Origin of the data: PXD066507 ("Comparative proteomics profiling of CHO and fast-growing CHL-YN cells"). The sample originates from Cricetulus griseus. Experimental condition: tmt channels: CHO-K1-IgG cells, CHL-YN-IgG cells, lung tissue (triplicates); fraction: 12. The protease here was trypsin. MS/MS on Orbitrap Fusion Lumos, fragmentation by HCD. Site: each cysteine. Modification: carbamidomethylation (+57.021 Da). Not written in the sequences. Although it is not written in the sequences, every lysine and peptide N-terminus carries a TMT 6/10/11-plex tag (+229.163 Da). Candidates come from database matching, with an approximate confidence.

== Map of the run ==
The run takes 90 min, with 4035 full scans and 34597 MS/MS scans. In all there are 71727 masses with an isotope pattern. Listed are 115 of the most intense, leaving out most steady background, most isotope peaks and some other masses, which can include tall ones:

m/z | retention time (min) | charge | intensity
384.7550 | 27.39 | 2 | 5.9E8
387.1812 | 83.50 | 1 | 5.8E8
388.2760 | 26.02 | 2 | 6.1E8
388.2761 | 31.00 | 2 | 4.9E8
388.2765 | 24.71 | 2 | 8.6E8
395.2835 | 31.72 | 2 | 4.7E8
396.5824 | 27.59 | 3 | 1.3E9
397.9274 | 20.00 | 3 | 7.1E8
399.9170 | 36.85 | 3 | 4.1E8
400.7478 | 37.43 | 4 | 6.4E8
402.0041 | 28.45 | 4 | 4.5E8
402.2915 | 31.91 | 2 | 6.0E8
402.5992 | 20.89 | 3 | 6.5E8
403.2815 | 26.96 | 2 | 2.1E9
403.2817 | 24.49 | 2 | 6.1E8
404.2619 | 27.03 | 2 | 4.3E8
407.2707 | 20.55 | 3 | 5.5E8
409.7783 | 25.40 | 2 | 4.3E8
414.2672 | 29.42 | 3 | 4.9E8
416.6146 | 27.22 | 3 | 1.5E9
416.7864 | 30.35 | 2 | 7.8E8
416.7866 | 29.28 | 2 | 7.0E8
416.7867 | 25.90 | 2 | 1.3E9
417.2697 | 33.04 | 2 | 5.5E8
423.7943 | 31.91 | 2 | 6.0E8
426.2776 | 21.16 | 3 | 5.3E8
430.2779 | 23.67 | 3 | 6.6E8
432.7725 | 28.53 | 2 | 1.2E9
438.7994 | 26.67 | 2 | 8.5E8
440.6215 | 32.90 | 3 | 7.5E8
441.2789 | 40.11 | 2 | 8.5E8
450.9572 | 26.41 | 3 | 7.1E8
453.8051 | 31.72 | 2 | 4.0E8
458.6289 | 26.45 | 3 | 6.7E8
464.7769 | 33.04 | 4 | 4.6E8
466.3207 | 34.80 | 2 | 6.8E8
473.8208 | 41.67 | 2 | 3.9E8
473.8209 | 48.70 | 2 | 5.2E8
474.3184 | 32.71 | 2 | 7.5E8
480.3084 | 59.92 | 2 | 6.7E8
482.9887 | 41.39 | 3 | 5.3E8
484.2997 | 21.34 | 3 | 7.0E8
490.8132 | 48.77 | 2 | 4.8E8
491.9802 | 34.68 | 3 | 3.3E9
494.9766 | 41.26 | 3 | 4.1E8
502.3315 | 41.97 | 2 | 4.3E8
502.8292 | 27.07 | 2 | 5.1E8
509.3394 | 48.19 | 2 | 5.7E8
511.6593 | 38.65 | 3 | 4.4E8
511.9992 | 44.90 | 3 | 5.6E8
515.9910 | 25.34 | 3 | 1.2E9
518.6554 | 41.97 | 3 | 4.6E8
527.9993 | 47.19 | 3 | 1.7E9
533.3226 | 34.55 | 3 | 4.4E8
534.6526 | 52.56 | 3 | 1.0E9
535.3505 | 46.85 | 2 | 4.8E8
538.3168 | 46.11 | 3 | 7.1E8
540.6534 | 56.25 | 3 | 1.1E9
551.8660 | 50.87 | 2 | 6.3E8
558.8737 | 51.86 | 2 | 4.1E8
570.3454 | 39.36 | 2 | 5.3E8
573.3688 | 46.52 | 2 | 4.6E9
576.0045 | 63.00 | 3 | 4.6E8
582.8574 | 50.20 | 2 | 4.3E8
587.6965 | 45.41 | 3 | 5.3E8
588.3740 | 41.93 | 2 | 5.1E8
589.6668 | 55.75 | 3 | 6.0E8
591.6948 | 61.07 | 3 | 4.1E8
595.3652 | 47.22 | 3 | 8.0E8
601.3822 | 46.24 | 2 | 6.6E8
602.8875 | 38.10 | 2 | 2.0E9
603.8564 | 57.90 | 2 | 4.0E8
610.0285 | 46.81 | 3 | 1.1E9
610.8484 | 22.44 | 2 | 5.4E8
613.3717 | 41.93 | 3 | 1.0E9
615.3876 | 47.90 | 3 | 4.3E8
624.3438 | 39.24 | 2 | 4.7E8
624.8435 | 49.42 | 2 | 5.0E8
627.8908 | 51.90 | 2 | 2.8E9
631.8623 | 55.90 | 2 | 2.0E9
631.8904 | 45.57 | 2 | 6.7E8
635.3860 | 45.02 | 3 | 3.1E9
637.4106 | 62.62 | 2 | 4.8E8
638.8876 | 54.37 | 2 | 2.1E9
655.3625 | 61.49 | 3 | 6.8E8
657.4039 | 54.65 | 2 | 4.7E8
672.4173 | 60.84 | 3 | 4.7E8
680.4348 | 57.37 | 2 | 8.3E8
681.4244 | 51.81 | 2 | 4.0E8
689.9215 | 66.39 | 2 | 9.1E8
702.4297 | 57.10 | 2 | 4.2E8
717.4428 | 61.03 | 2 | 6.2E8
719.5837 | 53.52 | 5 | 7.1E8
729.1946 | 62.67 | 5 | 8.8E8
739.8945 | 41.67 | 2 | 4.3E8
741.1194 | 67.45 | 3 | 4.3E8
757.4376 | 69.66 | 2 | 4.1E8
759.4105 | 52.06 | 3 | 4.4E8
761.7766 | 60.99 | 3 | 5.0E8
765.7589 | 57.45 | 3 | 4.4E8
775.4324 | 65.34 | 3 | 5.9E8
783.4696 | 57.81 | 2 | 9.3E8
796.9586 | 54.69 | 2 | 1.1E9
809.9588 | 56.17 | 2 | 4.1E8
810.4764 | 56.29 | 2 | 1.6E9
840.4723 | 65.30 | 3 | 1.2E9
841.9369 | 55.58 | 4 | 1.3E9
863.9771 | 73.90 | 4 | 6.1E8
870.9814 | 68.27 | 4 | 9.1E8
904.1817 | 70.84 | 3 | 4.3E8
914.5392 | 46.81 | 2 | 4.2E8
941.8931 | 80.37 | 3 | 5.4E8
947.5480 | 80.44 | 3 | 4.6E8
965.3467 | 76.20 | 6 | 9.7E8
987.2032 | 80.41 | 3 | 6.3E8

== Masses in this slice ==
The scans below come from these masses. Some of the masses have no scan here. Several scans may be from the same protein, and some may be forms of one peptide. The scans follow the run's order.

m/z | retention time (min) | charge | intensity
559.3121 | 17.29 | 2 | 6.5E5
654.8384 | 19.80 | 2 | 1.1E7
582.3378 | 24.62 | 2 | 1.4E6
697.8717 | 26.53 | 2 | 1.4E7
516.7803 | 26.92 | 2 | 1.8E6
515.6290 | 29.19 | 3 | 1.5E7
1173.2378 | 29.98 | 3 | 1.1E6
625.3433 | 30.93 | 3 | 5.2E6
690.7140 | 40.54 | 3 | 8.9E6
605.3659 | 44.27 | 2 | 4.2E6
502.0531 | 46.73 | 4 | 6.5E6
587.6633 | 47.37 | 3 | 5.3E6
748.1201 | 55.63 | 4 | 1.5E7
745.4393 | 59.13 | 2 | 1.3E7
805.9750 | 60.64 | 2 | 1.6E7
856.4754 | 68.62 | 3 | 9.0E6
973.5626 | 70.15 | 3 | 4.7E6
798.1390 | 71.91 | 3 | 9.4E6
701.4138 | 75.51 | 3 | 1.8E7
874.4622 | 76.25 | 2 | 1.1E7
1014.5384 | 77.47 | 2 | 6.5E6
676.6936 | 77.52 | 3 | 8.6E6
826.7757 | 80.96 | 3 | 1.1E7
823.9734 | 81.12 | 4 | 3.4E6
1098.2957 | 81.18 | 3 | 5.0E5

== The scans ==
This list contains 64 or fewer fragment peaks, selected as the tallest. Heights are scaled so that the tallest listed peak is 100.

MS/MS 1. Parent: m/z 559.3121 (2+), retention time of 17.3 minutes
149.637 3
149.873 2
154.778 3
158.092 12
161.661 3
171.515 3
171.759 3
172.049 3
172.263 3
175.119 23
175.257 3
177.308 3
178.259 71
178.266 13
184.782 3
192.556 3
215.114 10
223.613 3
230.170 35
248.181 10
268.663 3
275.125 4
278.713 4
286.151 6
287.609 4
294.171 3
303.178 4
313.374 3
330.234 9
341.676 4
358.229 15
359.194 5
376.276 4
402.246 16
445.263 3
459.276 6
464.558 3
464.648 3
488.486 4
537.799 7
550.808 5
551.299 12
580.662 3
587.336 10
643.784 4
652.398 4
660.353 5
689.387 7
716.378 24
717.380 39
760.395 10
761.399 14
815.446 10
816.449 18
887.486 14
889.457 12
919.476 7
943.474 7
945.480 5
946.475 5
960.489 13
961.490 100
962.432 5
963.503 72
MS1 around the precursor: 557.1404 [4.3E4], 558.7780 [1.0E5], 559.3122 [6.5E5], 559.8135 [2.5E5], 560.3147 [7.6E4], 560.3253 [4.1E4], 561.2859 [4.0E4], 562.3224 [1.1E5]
Peak identities:
230.170,tag ion
716.378,b4
175.119,y1
402.246,y4
358.229,b1
158.092,y1-NH3
587.336,b3
760.395,y7
215.114,y2-NH3
815.446,b5
330.234,a1
286.151,y3-NH3
459.276,b2
303.178,y3
Peptide: QTQEVAGR, probability 99%

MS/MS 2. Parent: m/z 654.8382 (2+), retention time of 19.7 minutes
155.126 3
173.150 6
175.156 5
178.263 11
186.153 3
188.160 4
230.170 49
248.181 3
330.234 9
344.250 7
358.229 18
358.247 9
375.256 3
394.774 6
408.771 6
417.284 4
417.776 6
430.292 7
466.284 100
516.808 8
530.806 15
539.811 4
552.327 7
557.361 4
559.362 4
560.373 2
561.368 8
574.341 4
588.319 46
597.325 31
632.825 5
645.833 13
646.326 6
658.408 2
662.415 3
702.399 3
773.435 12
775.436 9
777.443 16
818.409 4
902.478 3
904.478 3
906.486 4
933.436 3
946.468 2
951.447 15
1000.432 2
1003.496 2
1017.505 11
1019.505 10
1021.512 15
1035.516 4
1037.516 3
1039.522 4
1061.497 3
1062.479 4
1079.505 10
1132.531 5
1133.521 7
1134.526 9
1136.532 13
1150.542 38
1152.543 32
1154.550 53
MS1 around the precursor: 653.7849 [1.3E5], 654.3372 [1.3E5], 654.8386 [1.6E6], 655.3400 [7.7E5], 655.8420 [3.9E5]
Peak identities:
466.284,b4++
230.170,tag ion
588.319,b6++
358.229,b1
951.447,y6
530.806,b5++
645.833,p-H2O++
330.234,a1
646.326,p-NH3++
574.341,internal KTD
933.436,y6-H2O
Peptide: QKTDEDD, probability 80%

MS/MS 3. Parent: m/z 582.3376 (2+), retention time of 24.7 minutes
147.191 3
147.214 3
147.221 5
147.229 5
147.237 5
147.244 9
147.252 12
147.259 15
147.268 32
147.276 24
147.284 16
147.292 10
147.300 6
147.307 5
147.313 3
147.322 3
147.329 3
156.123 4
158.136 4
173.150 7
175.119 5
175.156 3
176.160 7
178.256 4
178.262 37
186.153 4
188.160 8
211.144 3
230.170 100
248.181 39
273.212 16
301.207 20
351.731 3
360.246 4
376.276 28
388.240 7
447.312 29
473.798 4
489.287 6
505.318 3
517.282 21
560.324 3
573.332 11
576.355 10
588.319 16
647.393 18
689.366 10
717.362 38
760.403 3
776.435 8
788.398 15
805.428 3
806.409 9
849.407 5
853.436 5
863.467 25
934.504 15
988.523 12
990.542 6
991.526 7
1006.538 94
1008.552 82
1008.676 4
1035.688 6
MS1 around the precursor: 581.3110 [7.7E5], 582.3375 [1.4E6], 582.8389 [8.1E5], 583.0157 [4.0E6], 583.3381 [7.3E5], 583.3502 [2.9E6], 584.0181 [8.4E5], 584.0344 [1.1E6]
Peak identities:
230.170,tag ion
717.362,b5
447.312,y2
376.276,y1
863.467,y6
517.282,b3
301.207,b1
647.393,y4
273.212,a1
588.319,b4
788.398,b6
573.332,p-H2O++
689.366,a5
576.355,y3
776.435,y5
388.240,b2
489.287,a3
360.246,a2
760.403,a6
560.324,a4
Peptide: ASEAEAK, probability 99%

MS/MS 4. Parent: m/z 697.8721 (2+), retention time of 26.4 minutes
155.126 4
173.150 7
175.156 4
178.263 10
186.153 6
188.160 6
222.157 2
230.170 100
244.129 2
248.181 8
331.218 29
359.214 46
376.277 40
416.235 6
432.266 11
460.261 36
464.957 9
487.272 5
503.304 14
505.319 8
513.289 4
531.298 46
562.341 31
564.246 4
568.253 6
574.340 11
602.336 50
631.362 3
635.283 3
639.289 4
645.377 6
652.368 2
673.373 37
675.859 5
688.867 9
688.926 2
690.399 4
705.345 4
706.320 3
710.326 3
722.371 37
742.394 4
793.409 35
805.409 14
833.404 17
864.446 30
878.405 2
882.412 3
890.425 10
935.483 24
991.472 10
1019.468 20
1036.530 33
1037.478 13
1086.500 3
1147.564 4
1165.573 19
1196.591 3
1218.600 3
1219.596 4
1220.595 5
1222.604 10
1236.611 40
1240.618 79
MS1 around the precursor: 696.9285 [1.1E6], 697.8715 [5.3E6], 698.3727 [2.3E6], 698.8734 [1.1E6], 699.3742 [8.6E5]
Peak identities:
230.170,tag ion
602.336,b4
531.298,b3
359.214,b1
376.277,y1
722.371,y4
673.373,b5
460.261,b2
793.409,y5
1036.530,y8
562.341,y3
864.446,y6
331.218,a1
935.483,y7
1019.468,b8
833.404,b6
805.409,a6
503.304,a3
432.266,a2
574.340,a4
991.472,a8
890.425,b7
688.867,p-H2O++
505.319,y2
645.377,a5
513.289,b3-H2O
705.345,y4-NH3
244.129,internal TAA
Peptide: ETAAACGEK, probability 99%

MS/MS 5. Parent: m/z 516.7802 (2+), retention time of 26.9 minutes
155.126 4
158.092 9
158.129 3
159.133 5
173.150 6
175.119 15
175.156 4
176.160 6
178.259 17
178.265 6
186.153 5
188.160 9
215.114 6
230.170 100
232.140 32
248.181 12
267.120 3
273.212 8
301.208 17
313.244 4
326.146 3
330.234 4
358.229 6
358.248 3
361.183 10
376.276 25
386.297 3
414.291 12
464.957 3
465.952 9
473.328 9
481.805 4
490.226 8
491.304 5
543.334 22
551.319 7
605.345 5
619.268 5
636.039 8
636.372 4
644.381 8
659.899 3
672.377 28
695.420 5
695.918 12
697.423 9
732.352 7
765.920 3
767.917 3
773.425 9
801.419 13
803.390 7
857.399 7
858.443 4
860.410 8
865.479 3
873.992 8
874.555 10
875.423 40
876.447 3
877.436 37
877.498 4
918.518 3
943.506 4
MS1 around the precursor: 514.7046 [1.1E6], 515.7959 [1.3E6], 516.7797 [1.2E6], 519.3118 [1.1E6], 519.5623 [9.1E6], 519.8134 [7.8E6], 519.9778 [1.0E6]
Peak identities:
230.170,tag ion
232.140,y2
672.377,b4
543.334,b3
301.208,b1
175.119,y1
801.419,b5
414.291,b2
361.183,y3
773.425,a5
158.092,y1-NH3
273.212,a1
644.381,a4
490.226,y4
732.352,y6
215.114,y2-NH3
619.268,y5
858.443,b6
386.297,a2
Peptide: ALEEEGR, probability 99%

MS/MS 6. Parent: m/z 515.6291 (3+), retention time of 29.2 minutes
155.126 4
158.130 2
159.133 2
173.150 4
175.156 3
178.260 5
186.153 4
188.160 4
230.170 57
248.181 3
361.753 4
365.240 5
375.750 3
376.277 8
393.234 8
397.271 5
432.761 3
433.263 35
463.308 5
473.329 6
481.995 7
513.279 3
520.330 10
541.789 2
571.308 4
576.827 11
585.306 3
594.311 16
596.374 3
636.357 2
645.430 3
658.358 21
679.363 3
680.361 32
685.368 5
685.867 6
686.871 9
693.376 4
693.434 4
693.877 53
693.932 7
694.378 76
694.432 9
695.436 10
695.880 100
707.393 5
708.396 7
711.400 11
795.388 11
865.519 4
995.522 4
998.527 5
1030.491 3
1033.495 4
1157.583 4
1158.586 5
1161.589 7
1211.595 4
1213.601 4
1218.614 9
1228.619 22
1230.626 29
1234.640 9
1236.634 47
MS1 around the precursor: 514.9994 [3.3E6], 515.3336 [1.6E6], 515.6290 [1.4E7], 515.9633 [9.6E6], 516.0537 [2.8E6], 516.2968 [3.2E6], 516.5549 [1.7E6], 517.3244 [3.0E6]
Peak identities:
230.170,tag ion
433.263,b3++
680.361,y4
795.388,y5
576.827,y6++
520.330,y3
376.277,y1
393.234,b1
463.308,y2
365.240,a1
865.519,b3
585.306,b6++
375.750,b2++
513.279,b4++
541.789,b5++
Peptide: YKDCGSK, probability 99%

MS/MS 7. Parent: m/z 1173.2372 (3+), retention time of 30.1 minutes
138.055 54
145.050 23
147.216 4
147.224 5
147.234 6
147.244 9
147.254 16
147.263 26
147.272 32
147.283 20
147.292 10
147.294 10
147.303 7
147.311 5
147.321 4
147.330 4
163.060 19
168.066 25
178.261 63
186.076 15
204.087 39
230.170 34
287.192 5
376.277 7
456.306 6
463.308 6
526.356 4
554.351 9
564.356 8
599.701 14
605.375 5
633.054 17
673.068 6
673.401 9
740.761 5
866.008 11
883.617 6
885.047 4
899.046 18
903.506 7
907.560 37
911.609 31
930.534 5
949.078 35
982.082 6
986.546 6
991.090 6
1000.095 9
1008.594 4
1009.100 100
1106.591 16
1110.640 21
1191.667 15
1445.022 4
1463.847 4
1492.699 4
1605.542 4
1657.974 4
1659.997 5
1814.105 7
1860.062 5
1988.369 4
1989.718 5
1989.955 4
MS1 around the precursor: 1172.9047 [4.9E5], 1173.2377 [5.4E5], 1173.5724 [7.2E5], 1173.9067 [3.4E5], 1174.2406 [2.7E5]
Peak identities:
1009.100,Y1++
138.055,HexNAc fragment
204.087,HexNAc
907.560,Y0++
230.170,tag ion
911.609,b5
168.066,HexNAc-2H2O
1110.640,Y2++
1191.667,Y3++
186.076,HexNAc-H2O
673.401,Y1+++ iso1
554.351,b4
564.356,y3
903.506,y6
376.277,y1
1814.105,Y0
463.308,y2
883.617,a5
456.306,b5++
673.068,Y1+++
740.761,Y2+++
287.192,b1
605.375,Y0+++
526.356,a4
Peptide: GPGIKPN[Glycan:HexNAc2Hex8]QTSK as its M+1 isotope, probability 90%

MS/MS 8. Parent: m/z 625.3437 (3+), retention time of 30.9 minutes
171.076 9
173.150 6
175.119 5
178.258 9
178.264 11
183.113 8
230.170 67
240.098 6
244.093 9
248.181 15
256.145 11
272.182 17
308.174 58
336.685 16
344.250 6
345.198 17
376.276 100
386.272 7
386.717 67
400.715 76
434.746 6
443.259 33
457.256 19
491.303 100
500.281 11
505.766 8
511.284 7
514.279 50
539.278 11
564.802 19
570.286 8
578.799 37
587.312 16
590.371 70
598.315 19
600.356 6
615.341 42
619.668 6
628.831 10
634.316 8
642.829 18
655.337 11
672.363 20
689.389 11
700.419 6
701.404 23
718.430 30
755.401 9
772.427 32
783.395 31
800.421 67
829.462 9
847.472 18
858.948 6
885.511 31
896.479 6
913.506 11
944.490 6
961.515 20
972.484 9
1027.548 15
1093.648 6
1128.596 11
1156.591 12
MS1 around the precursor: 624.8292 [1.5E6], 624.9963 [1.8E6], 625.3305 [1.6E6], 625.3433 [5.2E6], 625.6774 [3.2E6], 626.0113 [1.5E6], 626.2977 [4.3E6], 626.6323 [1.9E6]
Peak identities:
376.276,y1
491.303,y2
400.715,b6++
590.371,y3
800.421,b6
230.170,tag ion
308.174,b4++
514.279,b8++
615.341,b4
578.799,b9++
772.427,a6
783.395,b6-NH3
885.511,a7
718.430,y4
701.404,y4-NH3
672.363,b5
961.515,y6
457.256,b7++
598.315,b4-NH3
847.472,y5
642.829,b10++
336.685,b5++
1027.548,b8
1156.591,b9
913.506,b7
1128.596,a9
655.337,b5-NH3
244.093,internal NE
829.462,y5-H2O
570.286,b9-NH3++
505.766,b8-NH3++
634.316,b10-NH3++
386.272,b1
944.490,y6-NH3
700.419,y4-H2O
619.668,p-NH3+++
896.479,b7-NH3
Peptide: RGGDGQINEQVDK, probability 99%

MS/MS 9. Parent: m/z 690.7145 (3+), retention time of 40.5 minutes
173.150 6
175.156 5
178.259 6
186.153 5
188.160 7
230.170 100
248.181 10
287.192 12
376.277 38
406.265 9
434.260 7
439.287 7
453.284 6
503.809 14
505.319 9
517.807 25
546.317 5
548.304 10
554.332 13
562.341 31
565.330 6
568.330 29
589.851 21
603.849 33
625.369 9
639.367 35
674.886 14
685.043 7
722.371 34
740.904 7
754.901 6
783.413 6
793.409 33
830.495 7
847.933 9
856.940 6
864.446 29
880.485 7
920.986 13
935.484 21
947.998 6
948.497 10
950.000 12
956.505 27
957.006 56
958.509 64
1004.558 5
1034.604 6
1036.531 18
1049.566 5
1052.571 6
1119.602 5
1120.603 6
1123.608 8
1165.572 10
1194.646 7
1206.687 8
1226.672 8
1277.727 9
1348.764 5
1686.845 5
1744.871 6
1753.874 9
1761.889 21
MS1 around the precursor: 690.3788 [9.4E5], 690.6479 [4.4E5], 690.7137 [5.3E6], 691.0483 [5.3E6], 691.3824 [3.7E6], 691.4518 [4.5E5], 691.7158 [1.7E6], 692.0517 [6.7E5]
Relative to scan 4, the neutral mass is about 675.39 Da heavier. Recurring here: that scan's y1, y2, y3, y4, y5, y6, y7 and y8. Shifted by that mass: that scan's b1 to 1034.604 (b5 here), b3 to 1206.687 (b7 here), b4 to 1277.727 (b8 here), b5 to 1348.764 (b9 here).
Peak identities:
230.170,tag ion
376.277,y1
639.367,b8++
722.371,y4
603.849,b7++
793.409,y5
562.341,y3
568.330,b6++
864.446,y6
517.807,b5++
935.484,y7
1036.531,y8
674.886,b9++
287.192,b1
1165.572,y9
548.304,b3
1277.727,b8
406.265,a2
847.933,b12++
505.319,y2
1206.687,b7
434.260,b2
685.043,p-NH3+++
754.901,b10++
1034.604,b5
453.284,b4++
783.413,b11++
1348.764,b9
Peptide: GFNKETAAACGEK, probability 99%

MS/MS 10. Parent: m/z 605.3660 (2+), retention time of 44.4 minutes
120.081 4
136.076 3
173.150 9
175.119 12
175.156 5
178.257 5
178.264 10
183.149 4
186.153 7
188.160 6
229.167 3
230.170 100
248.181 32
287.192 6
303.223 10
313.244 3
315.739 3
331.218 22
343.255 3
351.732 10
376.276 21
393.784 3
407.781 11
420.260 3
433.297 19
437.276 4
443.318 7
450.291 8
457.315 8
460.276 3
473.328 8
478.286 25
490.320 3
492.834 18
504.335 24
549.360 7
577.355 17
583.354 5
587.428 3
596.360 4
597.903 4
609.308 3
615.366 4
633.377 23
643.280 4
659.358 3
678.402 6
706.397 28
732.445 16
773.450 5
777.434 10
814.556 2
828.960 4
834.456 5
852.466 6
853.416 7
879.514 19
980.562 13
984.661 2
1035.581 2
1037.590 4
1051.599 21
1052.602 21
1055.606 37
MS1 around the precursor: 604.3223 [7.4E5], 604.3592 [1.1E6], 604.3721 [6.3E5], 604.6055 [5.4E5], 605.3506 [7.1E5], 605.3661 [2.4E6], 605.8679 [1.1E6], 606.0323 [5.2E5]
Peak identities:
230.170,tag ion
706.397,b4
478.286,b2
504.335,y3
633.377,y4
331.218,b1
376.276,y1
433.297,y2
879.514,y6
577.355,b3
732.445,y5
303.223,a1
777.434,b5
450.291,a2
549.360,a3
678.402,a4
834.456,b6
596.360,p-H2O++
615.366,y4-H2O
120.081,imm F
460.276,b2-H2O
Peptide: TFVEAGK, probability 99%

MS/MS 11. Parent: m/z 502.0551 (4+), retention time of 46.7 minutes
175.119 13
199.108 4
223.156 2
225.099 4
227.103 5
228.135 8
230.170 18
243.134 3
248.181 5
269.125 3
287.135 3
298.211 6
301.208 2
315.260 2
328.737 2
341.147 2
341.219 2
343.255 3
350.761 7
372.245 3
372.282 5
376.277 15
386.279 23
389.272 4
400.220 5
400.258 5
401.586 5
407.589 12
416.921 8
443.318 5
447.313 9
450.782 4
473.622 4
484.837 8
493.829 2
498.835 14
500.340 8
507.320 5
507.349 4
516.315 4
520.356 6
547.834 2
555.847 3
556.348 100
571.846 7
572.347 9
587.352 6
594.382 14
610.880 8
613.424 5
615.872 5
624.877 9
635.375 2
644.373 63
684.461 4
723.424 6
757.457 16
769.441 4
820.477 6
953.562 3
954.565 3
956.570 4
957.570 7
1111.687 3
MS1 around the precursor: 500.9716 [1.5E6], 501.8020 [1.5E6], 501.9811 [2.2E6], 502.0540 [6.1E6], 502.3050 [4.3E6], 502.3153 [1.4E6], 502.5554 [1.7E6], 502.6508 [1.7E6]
Peak identities:
556.348,b6++
644.373,y6
386.279,b3++
230.170,tag ion
757.457,y7
498.835,b5++
175.119,y1
624.877,b7++
416.921,b7+++
228.135,internal GAV
350.761,b2++
587.352,y5
400.220,y3-NH3
615.872,b7-H2O++
516.315,y4
473.622,b9+++
287.135,y2-NH3
343.255,b1
1111.687,b6
243.134,internal LE
547.834,b6-NH3++
315.260,a1
341.147,internal PQD
341.219,internal IGAV
Peptide: IKAPQDHIGAVLER, probability 99%

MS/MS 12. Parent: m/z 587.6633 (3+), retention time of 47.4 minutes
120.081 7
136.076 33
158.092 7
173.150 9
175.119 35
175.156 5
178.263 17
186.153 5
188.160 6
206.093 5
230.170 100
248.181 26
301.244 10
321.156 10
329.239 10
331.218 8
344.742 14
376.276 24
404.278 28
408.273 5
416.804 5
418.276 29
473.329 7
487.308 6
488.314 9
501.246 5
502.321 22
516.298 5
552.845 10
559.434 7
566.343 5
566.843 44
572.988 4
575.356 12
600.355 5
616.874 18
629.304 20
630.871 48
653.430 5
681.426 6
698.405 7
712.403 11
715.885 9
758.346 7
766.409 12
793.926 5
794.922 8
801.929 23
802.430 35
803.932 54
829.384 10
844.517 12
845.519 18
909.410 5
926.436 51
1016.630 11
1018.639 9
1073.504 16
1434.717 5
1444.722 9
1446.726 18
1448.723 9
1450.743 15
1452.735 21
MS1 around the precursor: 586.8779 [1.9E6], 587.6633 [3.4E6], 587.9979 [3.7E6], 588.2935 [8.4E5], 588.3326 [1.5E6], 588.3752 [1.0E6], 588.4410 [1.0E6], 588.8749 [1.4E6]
Peak identities:
230.170,tag ion
926.436,y7
630.871,b7++
566.843,b6++
175.119,y1
136.076,imm Y
418.276,b3++
502.321,b5++
629.304,y4
1073.504,y8
344.742,b2++
712.403,b8++
321.156,y2-NH3
829.384,y6
715.885,y9++
331.218,b1
158.092,y1-NH3
758.346,y5
120.081,imm F
909.410,y7-NH3
501.246,y3
Peptide: TKFPAEQYYR, probability 99%

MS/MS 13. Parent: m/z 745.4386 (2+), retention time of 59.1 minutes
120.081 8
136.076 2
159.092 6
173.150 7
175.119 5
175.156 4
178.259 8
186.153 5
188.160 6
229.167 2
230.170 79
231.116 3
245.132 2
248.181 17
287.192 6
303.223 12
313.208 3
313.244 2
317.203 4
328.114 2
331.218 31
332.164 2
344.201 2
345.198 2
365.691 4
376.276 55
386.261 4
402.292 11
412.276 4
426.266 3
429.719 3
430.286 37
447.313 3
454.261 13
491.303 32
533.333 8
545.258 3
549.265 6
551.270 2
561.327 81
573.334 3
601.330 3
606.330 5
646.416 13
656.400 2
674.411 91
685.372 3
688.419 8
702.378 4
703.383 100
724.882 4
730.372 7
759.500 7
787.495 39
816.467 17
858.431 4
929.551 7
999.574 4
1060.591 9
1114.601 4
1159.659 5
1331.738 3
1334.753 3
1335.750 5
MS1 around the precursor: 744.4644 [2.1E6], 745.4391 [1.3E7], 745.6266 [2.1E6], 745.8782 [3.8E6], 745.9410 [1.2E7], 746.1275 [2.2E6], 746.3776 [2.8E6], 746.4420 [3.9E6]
Peak identities:
703.383,y4
674.411,b4
561.327,b3
230.170,tag ion
376.276,y1
787.495,b5
430.286,b2
491.303,y2
331.218,b1
816.467,y5
646.416,a4
303.223,a1
402.292,a2
1060.591,y7
533.333,a3
759.500,a5
929.551,y6
606.330,y3
1159.659,y8
999.574,b7
412.276,b2-H2O
1114.601,b8
685.372,y4-H2O
231.116,internal VM
656.400,b4-H2O
344.201,internal VML
328.114,internal PDD
245.132,internal ML
Peptide: TVMLIPDDK, probability 99%

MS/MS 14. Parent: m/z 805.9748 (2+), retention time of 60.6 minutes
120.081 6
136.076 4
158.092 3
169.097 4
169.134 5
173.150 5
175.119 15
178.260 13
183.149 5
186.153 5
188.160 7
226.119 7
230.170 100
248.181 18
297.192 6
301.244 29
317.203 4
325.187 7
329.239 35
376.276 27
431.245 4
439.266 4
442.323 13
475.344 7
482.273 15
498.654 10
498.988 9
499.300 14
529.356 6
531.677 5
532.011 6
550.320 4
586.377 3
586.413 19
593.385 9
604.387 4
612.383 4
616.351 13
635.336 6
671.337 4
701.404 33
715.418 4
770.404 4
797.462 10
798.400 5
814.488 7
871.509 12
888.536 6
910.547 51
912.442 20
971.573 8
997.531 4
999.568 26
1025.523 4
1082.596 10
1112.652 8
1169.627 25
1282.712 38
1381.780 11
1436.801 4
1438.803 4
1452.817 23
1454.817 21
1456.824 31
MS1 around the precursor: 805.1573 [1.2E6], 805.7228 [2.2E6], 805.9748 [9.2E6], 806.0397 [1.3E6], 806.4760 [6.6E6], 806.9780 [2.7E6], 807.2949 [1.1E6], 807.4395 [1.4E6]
Peak identities:
230.170,tag ion
910.547,y9
1282.712,y13
329.239,b1
701.404,b5
301.244,a1
999.568,b8
1169.627,y12
482.273,y5-NH3
175.119,y1
499.300,y5
442.323,b2
871.509,b7
1082.596,y11
797.462,y8
1112.652,b9
971.573,a8
226.119,internal PAG
814.488,b6
325.187,internal PAGV
529.356,b3
612.383,y6
169.097,internal PA
586.377,b4
158.092,y1-NH3
Peptide: VLSGDLGQLPAGVR, probability 99%

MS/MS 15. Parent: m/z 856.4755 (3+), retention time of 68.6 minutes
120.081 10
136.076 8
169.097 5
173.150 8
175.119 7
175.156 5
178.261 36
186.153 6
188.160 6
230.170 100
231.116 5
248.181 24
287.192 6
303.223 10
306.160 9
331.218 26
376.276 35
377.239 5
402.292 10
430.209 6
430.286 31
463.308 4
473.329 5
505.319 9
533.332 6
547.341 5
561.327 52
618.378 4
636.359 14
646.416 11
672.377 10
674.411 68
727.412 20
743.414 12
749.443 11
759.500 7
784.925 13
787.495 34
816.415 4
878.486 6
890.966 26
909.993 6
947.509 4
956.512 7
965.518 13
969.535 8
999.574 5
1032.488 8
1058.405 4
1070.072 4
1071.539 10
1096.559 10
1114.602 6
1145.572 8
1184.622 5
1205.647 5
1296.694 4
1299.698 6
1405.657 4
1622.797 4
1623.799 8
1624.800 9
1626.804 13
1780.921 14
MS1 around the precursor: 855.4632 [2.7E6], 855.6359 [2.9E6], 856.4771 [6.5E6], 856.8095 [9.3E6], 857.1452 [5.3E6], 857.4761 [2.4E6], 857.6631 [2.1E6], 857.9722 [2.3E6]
Against scan 13, this peptide measures about 1077.54 Da heavier. Shared peaks include that scan's b1, b2, b3, b4, b5, b7, b8 and y1. Moved by the same mass: that scan's y4 to 1780.921 (y11 here).
Peak identities:
230.170,tag ion
674.411,b4
561.327,b3
376.276,y1
787.495,b5
430.286,b2
331.218,b1
890.966,y11++
727.412,y8++
636.359,y3
1780.921,y11
965.518,y6
784.925,y9++
646.416,a4
749.443,y4
402.292,a2
303.223,a1
1096.559,y7
505.319,y2
759.500,a5
533.332,a3
1114.602,b8
878.486,y5
909.993,b12++
999.574,b7
231.116,internal VM
947.509,y12++
816.415,internal PDDKM
Peptide: TVMLIPDDKMSEIMEK, probability 99%

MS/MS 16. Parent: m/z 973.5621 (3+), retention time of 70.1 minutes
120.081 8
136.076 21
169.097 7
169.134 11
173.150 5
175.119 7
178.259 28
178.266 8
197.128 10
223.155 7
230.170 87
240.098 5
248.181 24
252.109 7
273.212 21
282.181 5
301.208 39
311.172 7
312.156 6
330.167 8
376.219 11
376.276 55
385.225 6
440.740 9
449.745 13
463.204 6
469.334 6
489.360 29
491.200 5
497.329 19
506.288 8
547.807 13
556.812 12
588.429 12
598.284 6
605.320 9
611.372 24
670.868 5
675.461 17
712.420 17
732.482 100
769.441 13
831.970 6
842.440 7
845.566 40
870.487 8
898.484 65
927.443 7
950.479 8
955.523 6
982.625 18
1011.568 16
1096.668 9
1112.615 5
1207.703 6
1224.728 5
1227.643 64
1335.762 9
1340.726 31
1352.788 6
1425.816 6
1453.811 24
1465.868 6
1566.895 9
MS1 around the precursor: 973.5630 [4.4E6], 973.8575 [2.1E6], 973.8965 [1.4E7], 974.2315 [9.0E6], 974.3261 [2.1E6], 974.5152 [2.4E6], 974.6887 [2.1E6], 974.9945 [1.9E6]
Peak identities:
732.482,y5
230.170,tag ion
898.484,b7
1227.643,b10
376.276,y1
845.566,y6
301.208,b1
1340.726,b11
489.360,y2
611.372,b4
1453.811,b12
273.212,a1
497.329,b3
982.625,y7
712.420,b5
675.461,y4
1011.568,b8
769.441,b6
588.429,y3
169.134,internal PV-CO
197.128,internal PV
1096.668,y8
1566.895,b13
1335.762,y10-NH3
330.167,internal LTD
870.487,a7
311.172,internal PVN
252.109,internal NH
598.284,internal PVNTGE
469.334,a3
1352.788,y10
1207.703,y9-NH3
312.156,internal LTD-H2O
1465.868,y11
1425.816,a12
1224.728,y9
1112.615,b9
Peptide: APVNTGELTDLLIQQNHIGSVIK, probability 99%

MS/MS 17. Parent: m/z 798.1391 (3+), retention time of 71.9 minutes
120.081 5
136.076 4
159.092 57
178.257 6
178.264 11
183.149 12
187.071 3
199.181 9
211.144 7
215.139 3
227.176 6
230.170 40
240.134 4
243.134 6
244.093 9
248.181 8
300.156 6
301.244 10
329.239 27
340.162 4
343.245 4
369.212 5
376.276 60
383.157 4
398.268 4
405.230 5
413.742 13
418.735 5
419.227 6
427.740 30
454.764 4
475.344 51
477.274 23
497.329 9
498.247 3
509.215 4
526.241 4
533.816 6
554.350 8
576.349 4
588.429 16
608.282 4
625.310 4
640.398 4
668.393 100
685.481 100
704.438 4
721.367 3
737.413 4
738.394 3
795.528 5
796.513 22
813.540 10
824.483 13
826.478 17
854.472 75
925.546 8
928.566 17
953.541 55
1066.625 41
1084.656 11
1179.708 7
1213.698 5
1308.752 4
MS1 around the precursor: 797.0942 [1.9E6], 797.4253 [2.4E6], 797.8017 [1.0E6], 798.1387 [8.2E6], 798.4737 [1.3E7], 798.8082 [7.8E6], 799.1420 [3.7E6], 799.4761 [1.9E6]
Peak identities:
668.393,b5
685.481,y4
854.472,b6
376.276,y1
159.092,imm W
953.541,b7
475.344,y2
1066.625,b8
230.170,tag ion
329.239,b1
796.513,y5-NH3
928.566,y6
826.478,a6
588.429,y3
183.149,internal PI-CO
1084.656,y8
301.244,a1
813.540,y5
199.181,internal LI-CO
497.329,b3
244.093,internal DQ
554.350,b4
925.546,a7
211.144,internal PI
1179.708,b9
227.176,internal LI
243.134,internal IE
300.156,internal IEG
1213.698,y9
526.241,internal PAGNW
625.310,internal PAGNWV
340.162,internal PAGN
640.398,a5
343.245,y4++
1308.752,b10
187.071,internal EG
215.139,internal IE-CO
Peptide: VPAGNWVLIEGVDQPIVK, probability 99%

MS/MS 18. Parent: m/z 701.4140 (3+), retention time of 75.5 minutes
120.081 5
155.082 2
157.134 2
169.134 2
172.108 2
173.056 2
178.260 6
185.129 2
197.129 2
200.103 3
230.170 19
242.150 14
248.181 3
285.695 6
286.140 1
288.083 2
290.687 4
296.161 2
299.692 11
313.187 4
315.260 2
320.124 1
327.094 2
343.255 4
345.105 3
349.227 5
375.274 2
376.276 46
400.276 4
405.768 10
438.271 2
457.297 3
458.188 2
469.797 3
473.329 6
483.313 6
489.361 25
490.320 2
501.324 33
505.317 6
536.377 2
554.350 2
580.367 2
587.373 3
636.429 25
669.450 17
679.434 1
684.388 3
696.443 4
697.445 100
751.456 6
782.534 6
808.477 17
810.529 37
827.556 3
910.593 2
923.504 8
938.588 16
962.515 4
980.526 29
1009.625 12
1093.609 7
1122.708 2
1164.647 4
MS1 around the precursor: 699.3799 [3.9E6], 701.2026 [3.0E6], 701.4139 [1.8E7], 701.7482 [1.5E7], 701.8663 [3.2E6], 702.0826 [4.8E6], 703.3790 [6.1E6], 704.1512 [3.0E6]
Peak identities:
697.445,b5
376.276,y1
810.529,b6
501.324,b3
980.526,y7
636.429,y3
489.361,y2
230.170,tag ion
808.477,y5
669.450,a5
938.588,b7
242.150,internal LQ
1009.625,b8
923.504,y6
1093.609,y8
483.313,b3-H2O
473.329,a3
751.456,y4
782.534,a6
120.081,imm F
343.255,b1
1164.647,y9
313.187,internal LQA
962.515,y7-H2O
400.276,b2
345.105,internal GDGD
200.103,internal QA
910.593,a7
157.134,internal AL-CO
288.083,internal DGD
580.367,b4-H2O
173.056,internal GD
169.134,internal PV-CO
172.108,internal QA-CO
1122.708,b9
197.129,internal PV
315.260,a1
185.129,internal AL
438.271,internal PVLQ
286.140,internal LGD
679.434,b5-H2O
320.124,internal GDF
Peptide: LGTPVLQALGDGDFIK, probability 99%

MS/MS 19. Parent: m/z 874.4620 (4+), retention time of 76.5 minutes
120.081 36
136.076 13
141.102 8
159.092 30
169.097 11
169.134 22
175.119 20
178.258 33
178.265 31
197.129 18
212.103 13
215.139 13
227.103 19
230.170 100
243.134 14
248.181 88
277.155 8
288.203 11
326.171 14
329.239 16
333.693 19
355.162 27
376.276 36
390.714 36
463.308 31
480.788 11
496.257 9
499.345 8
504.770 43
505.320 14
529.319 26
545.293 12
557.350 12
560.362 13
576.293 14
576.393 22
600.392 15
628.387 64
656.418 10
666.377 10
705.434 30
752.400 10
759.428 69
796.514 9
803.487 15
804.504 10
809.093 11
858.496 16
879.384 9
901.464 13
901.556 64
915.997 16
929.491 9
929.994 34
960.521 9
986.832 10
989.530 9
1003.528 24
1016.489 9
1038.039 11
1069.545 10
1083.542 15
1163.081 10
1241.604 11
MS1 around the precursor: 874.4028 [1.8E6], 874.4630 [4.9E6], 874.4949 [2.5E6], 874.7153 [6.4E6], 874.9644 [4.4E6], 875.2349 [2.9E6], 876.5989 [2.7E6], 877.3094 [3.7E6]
Peak identities:
230.170,tag ion
901.556,y6
120.081,imm F
929.994,b11++
463.308,y2
159.092,imm W
705.434,y4
1003.528,b12++
576.393,y3
1083.542,b13++
600.392,internal EIK
326.171,internal PVE
901.464,b5
545.293,b2
804.504,y5
1016.489,b6
796.514,internal PVEIK
Peptide: WELQDDKEQN[Deamidated]LFCWEIPVEIKS, probability 80% / WELQDDKEQNLFCWEIPVEIKS as its M+1 isotope, probability 15%

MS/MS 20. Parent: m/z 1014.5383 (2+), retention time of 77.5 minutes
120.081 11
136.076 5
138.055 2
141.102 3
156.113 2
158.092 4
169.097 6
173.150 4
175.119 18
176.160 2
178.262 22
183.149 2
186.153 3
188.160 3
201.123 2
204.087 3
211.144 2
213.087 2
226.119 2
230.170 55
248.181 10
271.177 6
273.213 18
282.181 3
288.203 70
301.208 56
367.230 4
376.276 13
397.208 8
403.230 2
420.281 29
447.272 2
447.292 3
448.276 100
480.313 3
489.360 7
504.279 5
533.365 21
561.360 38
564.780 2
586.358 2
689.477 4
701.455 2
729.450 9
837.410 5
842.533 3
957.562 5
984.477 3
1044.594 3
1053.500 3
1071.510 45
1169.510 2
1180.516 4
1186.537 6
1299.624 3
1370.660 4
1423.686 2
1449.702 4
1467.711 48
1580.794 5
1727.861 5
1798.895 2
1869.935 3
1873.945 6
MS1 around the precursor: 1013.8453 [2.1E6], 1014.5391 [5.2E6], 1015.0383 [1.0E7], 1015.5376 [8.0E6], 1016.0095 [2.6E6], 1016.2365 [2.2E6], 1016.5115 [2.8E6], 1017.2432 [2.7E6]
Peak identities:
448.276,b2
288.203,y2
301.208,b1
230.170,tag ion
1467.711,y13
1071.510,y9
561.360,b3
420.281,a2
533.365,a3
175.119,y1
273.213,a1
120.081,imm F
729.450,b5
397.208,internal PAID
1186.537,y10
271.177,y2-NH3
169.097,internal PA
1727.861,y15
1580.794,y14
504.279,y4
957.562,b7
837.410,y7
1449.702,y13-H2O
158.092,y1-NH3
1370.660,y12
984.477,y8
282.181,internal IPA
842.533,b6
1044.594,b8
1053.500,y9-H2O
1299.624,y11
141.102,internal PA-CO
183.149,internal IP-CO
701.455,a5
1169.510,y10-NH3
211.144,internal IP
403.230,y3
Peptide: AFIPAIDSFGFETDLR, probability 99%

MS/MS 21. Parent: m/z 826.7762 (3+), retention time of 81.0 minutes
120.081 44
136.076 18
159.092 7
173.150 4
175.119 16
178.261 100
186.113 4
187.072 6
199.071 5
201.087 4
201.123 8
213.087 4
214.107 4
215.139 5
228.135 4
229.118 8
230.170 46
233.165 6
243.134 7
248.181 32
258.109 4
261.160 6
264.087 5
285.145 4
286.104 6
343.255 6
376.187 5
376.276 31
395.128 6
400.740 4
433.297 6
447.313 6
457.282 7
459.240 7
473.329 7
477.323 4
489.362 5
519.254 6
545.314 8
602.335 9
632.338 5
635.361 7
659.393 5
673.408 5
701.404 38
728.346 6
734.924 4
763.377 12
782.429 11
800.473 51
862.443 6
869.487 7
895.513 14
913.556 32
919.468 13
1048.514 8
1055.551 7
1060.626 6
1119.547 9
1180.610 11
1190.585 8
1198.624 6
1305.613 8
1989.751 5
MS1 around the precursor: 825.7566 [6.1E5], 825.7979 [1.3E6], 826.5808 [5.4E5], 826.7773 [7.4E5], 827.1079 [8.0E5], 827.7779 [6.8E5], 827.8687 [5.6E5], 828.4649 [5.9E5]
Peak identities:
800.473,b6
230.170,tag ion
120.081,imm F
701.404,b5
913.556,b7
175.119,y1
919.468,y8
763.377,y6
1119.547,y10
602.335,b4
1190.585,y11
1305.613,y12
1048.514,y9
545.314,b3
1060.626,b8
343.255,b1
519.254,y4
862.443,y7
376.187,internal FID
673.408,a5
632.338,y5
258.109,internal DAA
Peptide: ISDGVVLFIDAAEGVMLNTER, probability 99%

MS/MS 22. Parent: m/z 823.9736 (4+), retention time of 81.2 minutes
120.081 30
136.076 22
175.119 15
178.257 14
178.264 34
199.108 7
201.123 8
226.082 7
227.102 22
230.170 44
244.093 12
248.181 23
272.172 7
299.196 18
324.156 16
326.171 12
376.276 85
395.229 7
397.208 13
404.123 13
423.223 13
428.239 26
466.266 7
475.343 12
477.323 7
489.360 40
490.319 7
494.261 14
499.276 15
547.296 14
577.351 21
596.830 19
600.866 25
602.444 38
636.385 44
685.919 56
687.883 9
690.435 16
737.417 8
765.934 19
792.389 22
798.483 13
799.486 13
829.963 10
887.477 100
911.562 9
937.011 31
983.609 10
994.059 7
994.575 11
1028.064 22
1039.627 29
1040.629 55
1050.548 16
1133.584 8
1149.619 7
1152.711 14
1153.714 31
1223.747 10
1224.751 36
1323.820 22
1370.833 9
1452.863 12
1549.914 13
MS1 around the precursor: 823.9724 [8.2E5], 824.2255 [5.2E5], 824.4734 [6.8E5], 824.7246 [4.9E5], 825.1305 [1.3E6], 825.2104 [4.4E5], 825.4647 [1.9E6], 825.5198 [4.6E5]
Peak identities:
887.477,b11++
376.276,y1
685.919,b8++
636.385,b7++
230.170,tag ion
489.360,y2
602.444,y3
937.011,b12++
600.866,b6++
136.076,imm Y
1028.064,b14-H2O++
765.934,b9++
404.123,internal CQD
994.575,y6
829.963,b10++
1370.833,b8
Peptide: IEKELEAVCQDVLSLLDNYLIK, probability 99%

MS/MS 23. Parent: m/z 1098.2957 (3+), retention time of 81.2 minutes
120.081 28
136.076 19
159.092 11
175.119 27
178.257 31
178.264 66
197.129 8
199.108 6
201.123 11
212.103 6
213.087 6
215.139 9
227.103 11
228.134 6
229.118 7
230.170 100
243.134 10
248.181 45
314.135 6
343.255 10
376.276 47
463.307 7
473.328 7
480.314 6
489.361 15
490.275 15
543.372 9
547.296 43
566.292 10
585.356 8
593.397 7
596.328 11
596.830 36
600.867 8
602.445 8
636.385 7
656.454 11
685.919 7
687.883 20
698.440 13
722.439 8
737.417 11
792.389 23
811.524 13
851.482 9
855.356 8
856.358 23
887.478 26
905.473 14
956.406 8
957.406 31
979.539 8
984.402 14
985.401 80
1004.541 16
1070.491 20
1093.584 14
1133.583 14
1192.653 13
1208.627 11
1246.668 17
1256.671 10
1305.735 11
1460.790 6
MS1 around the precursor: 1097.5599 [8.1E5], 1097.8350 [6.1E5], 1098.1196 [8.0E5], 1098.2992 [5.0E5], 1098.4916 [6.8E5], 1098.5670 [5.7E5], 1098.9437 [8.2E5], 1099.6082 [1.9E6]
The same neutral mass as scan 22, at another charge and at about the same time. Shared peaks include scan 22's b6++, b7++, b8++, b11++, y1, y2 and y3.
Peak identities:
230.170,tag ion
376.276,y1
887.478,b11++
136.076,imm Y
489.361,y2
343.255,b1
600.867,b6++
602.445,y3
636.385,b7++
685.919,b8++
Peptide: IEKELEAVCQDVLSLLDNYLIK, probability 90%

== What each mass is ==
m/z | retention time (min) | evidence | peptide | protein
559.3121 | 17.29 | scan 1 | QTQEVAGR | Cgn
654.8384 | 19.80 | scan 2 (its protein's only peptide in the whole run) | QKTDEDD (uncertain) | Ptma, if the peptide is right (rests on one peptide)
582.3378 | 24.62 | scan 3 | ASEAEAK | Cgn
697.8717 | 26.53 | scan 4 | ETAAACGEK | TSN
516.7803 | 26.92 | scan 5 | ALEEEGR | Cgn
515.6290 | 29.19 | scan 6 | YKDCGSK | Npc2
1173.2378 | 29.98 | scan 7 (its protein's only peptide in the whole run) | GPGIKPN[Glycan:HexNAc2Hex8]QTSK as its M+1 isotope | Gns (rests on one peptide)
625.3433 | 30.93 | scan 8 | RGGDGQINEQVDK | Pex14
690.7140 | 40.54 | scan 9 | GFNKETAAACGEK | TSN
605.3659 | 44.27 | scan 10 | TFVEAGK | Bccip
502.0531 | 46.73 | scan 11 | IKAPQDHIGAVLER | Gnl2
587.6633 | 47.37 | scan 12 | TKFPAEQYYR | TSN
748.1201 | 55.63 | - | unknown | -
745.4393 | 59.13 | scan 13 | TVMLIPDDK | Bccip
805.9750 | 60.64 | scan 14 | VLSGDLGQLPAGVR | Phosphoenolpyruvate carboxykinase [GTP], mitochondrial (A0A8C2QNK4)
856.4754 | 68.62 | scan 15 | TVMLIPDDKMSEIMEK | Bccip
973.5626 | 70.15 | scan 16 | APVNTGELTDLLIQQNHIGSVIK | Bccip
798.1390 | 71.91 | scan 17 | VPAGNWVLIEGVDQPIVK | Eftud2
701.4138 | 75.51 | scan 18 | LGTPVLQALGDGDFIK | Phosphoenolpyruvate carboxykinase [GTP], mitochondrial (A0A8C2QNK4)
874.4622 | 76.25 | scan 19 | WELQDDKEQN[Deamidated]LFCWEIPVEIKS (modification uncertain) | Npc2
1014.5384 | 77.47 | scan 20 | AFIPAIDSFGFETDLR | Eftud2
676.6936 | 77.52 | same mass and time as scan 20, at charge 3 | AFIPAIDSFGFETDLR | Eftud2
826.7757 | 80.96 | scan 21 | ISDGVVLFIDAAEGVMLNTER | Eftud2
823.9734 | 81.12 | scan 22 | IEKELEAVCQDVLSLLDNYLIK | 14-3-3 protein gamma isoform X2 (A0A3L7HLS7)
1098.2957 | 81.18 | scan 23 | IEKELEAVCQDVLSLLDNYLIK | 14-3-3 protein gamma isoform X2 (A0A3L7HLS7)

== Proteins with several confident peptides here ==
- Scans 1, 3 and 5: 3 peptides of Cingulin (Cgn, A0A8C2M8A1). These scans cover residues 643-650, 700-706 and 816-822 of its 1197 residues.
- Scans 4, 9 and 12: 3 peptides of Translin (TSN, P97891). These scans cover residues 77-86 and 216-228 of its 228 residues.
- Scans 6 and 19: 2 peptides of NPC intracellular cholesterol transporter 2 (Npc2, G3I936). These scans cover residues 24-30 and 128-149 of its 149 residues.
- Scans 10, 13, 15 and 16: 4 peptides of BRCA2 and CDKN1A-interacting protein (Bccip, G3IGN7). These scans cover residues 84-106, 224-230 and 291-306 of its 313 residues.
- Scans 14 and 18: 2 peptides of Phosphoenolpyruvate carboxykinase [GTP], mitochondrial (A0A8C2QNK4). These scans cover residues 59-72 and 221-236 of its 667 residues.
- Scans 17, 20 and 21: 3 peptides of 116 kDa U5 small nuclear ribonucleoprotein component (Eftud2, G3HLL4). These scans cover residues 221-241, 544-561 and 873-888 of its 972 residues.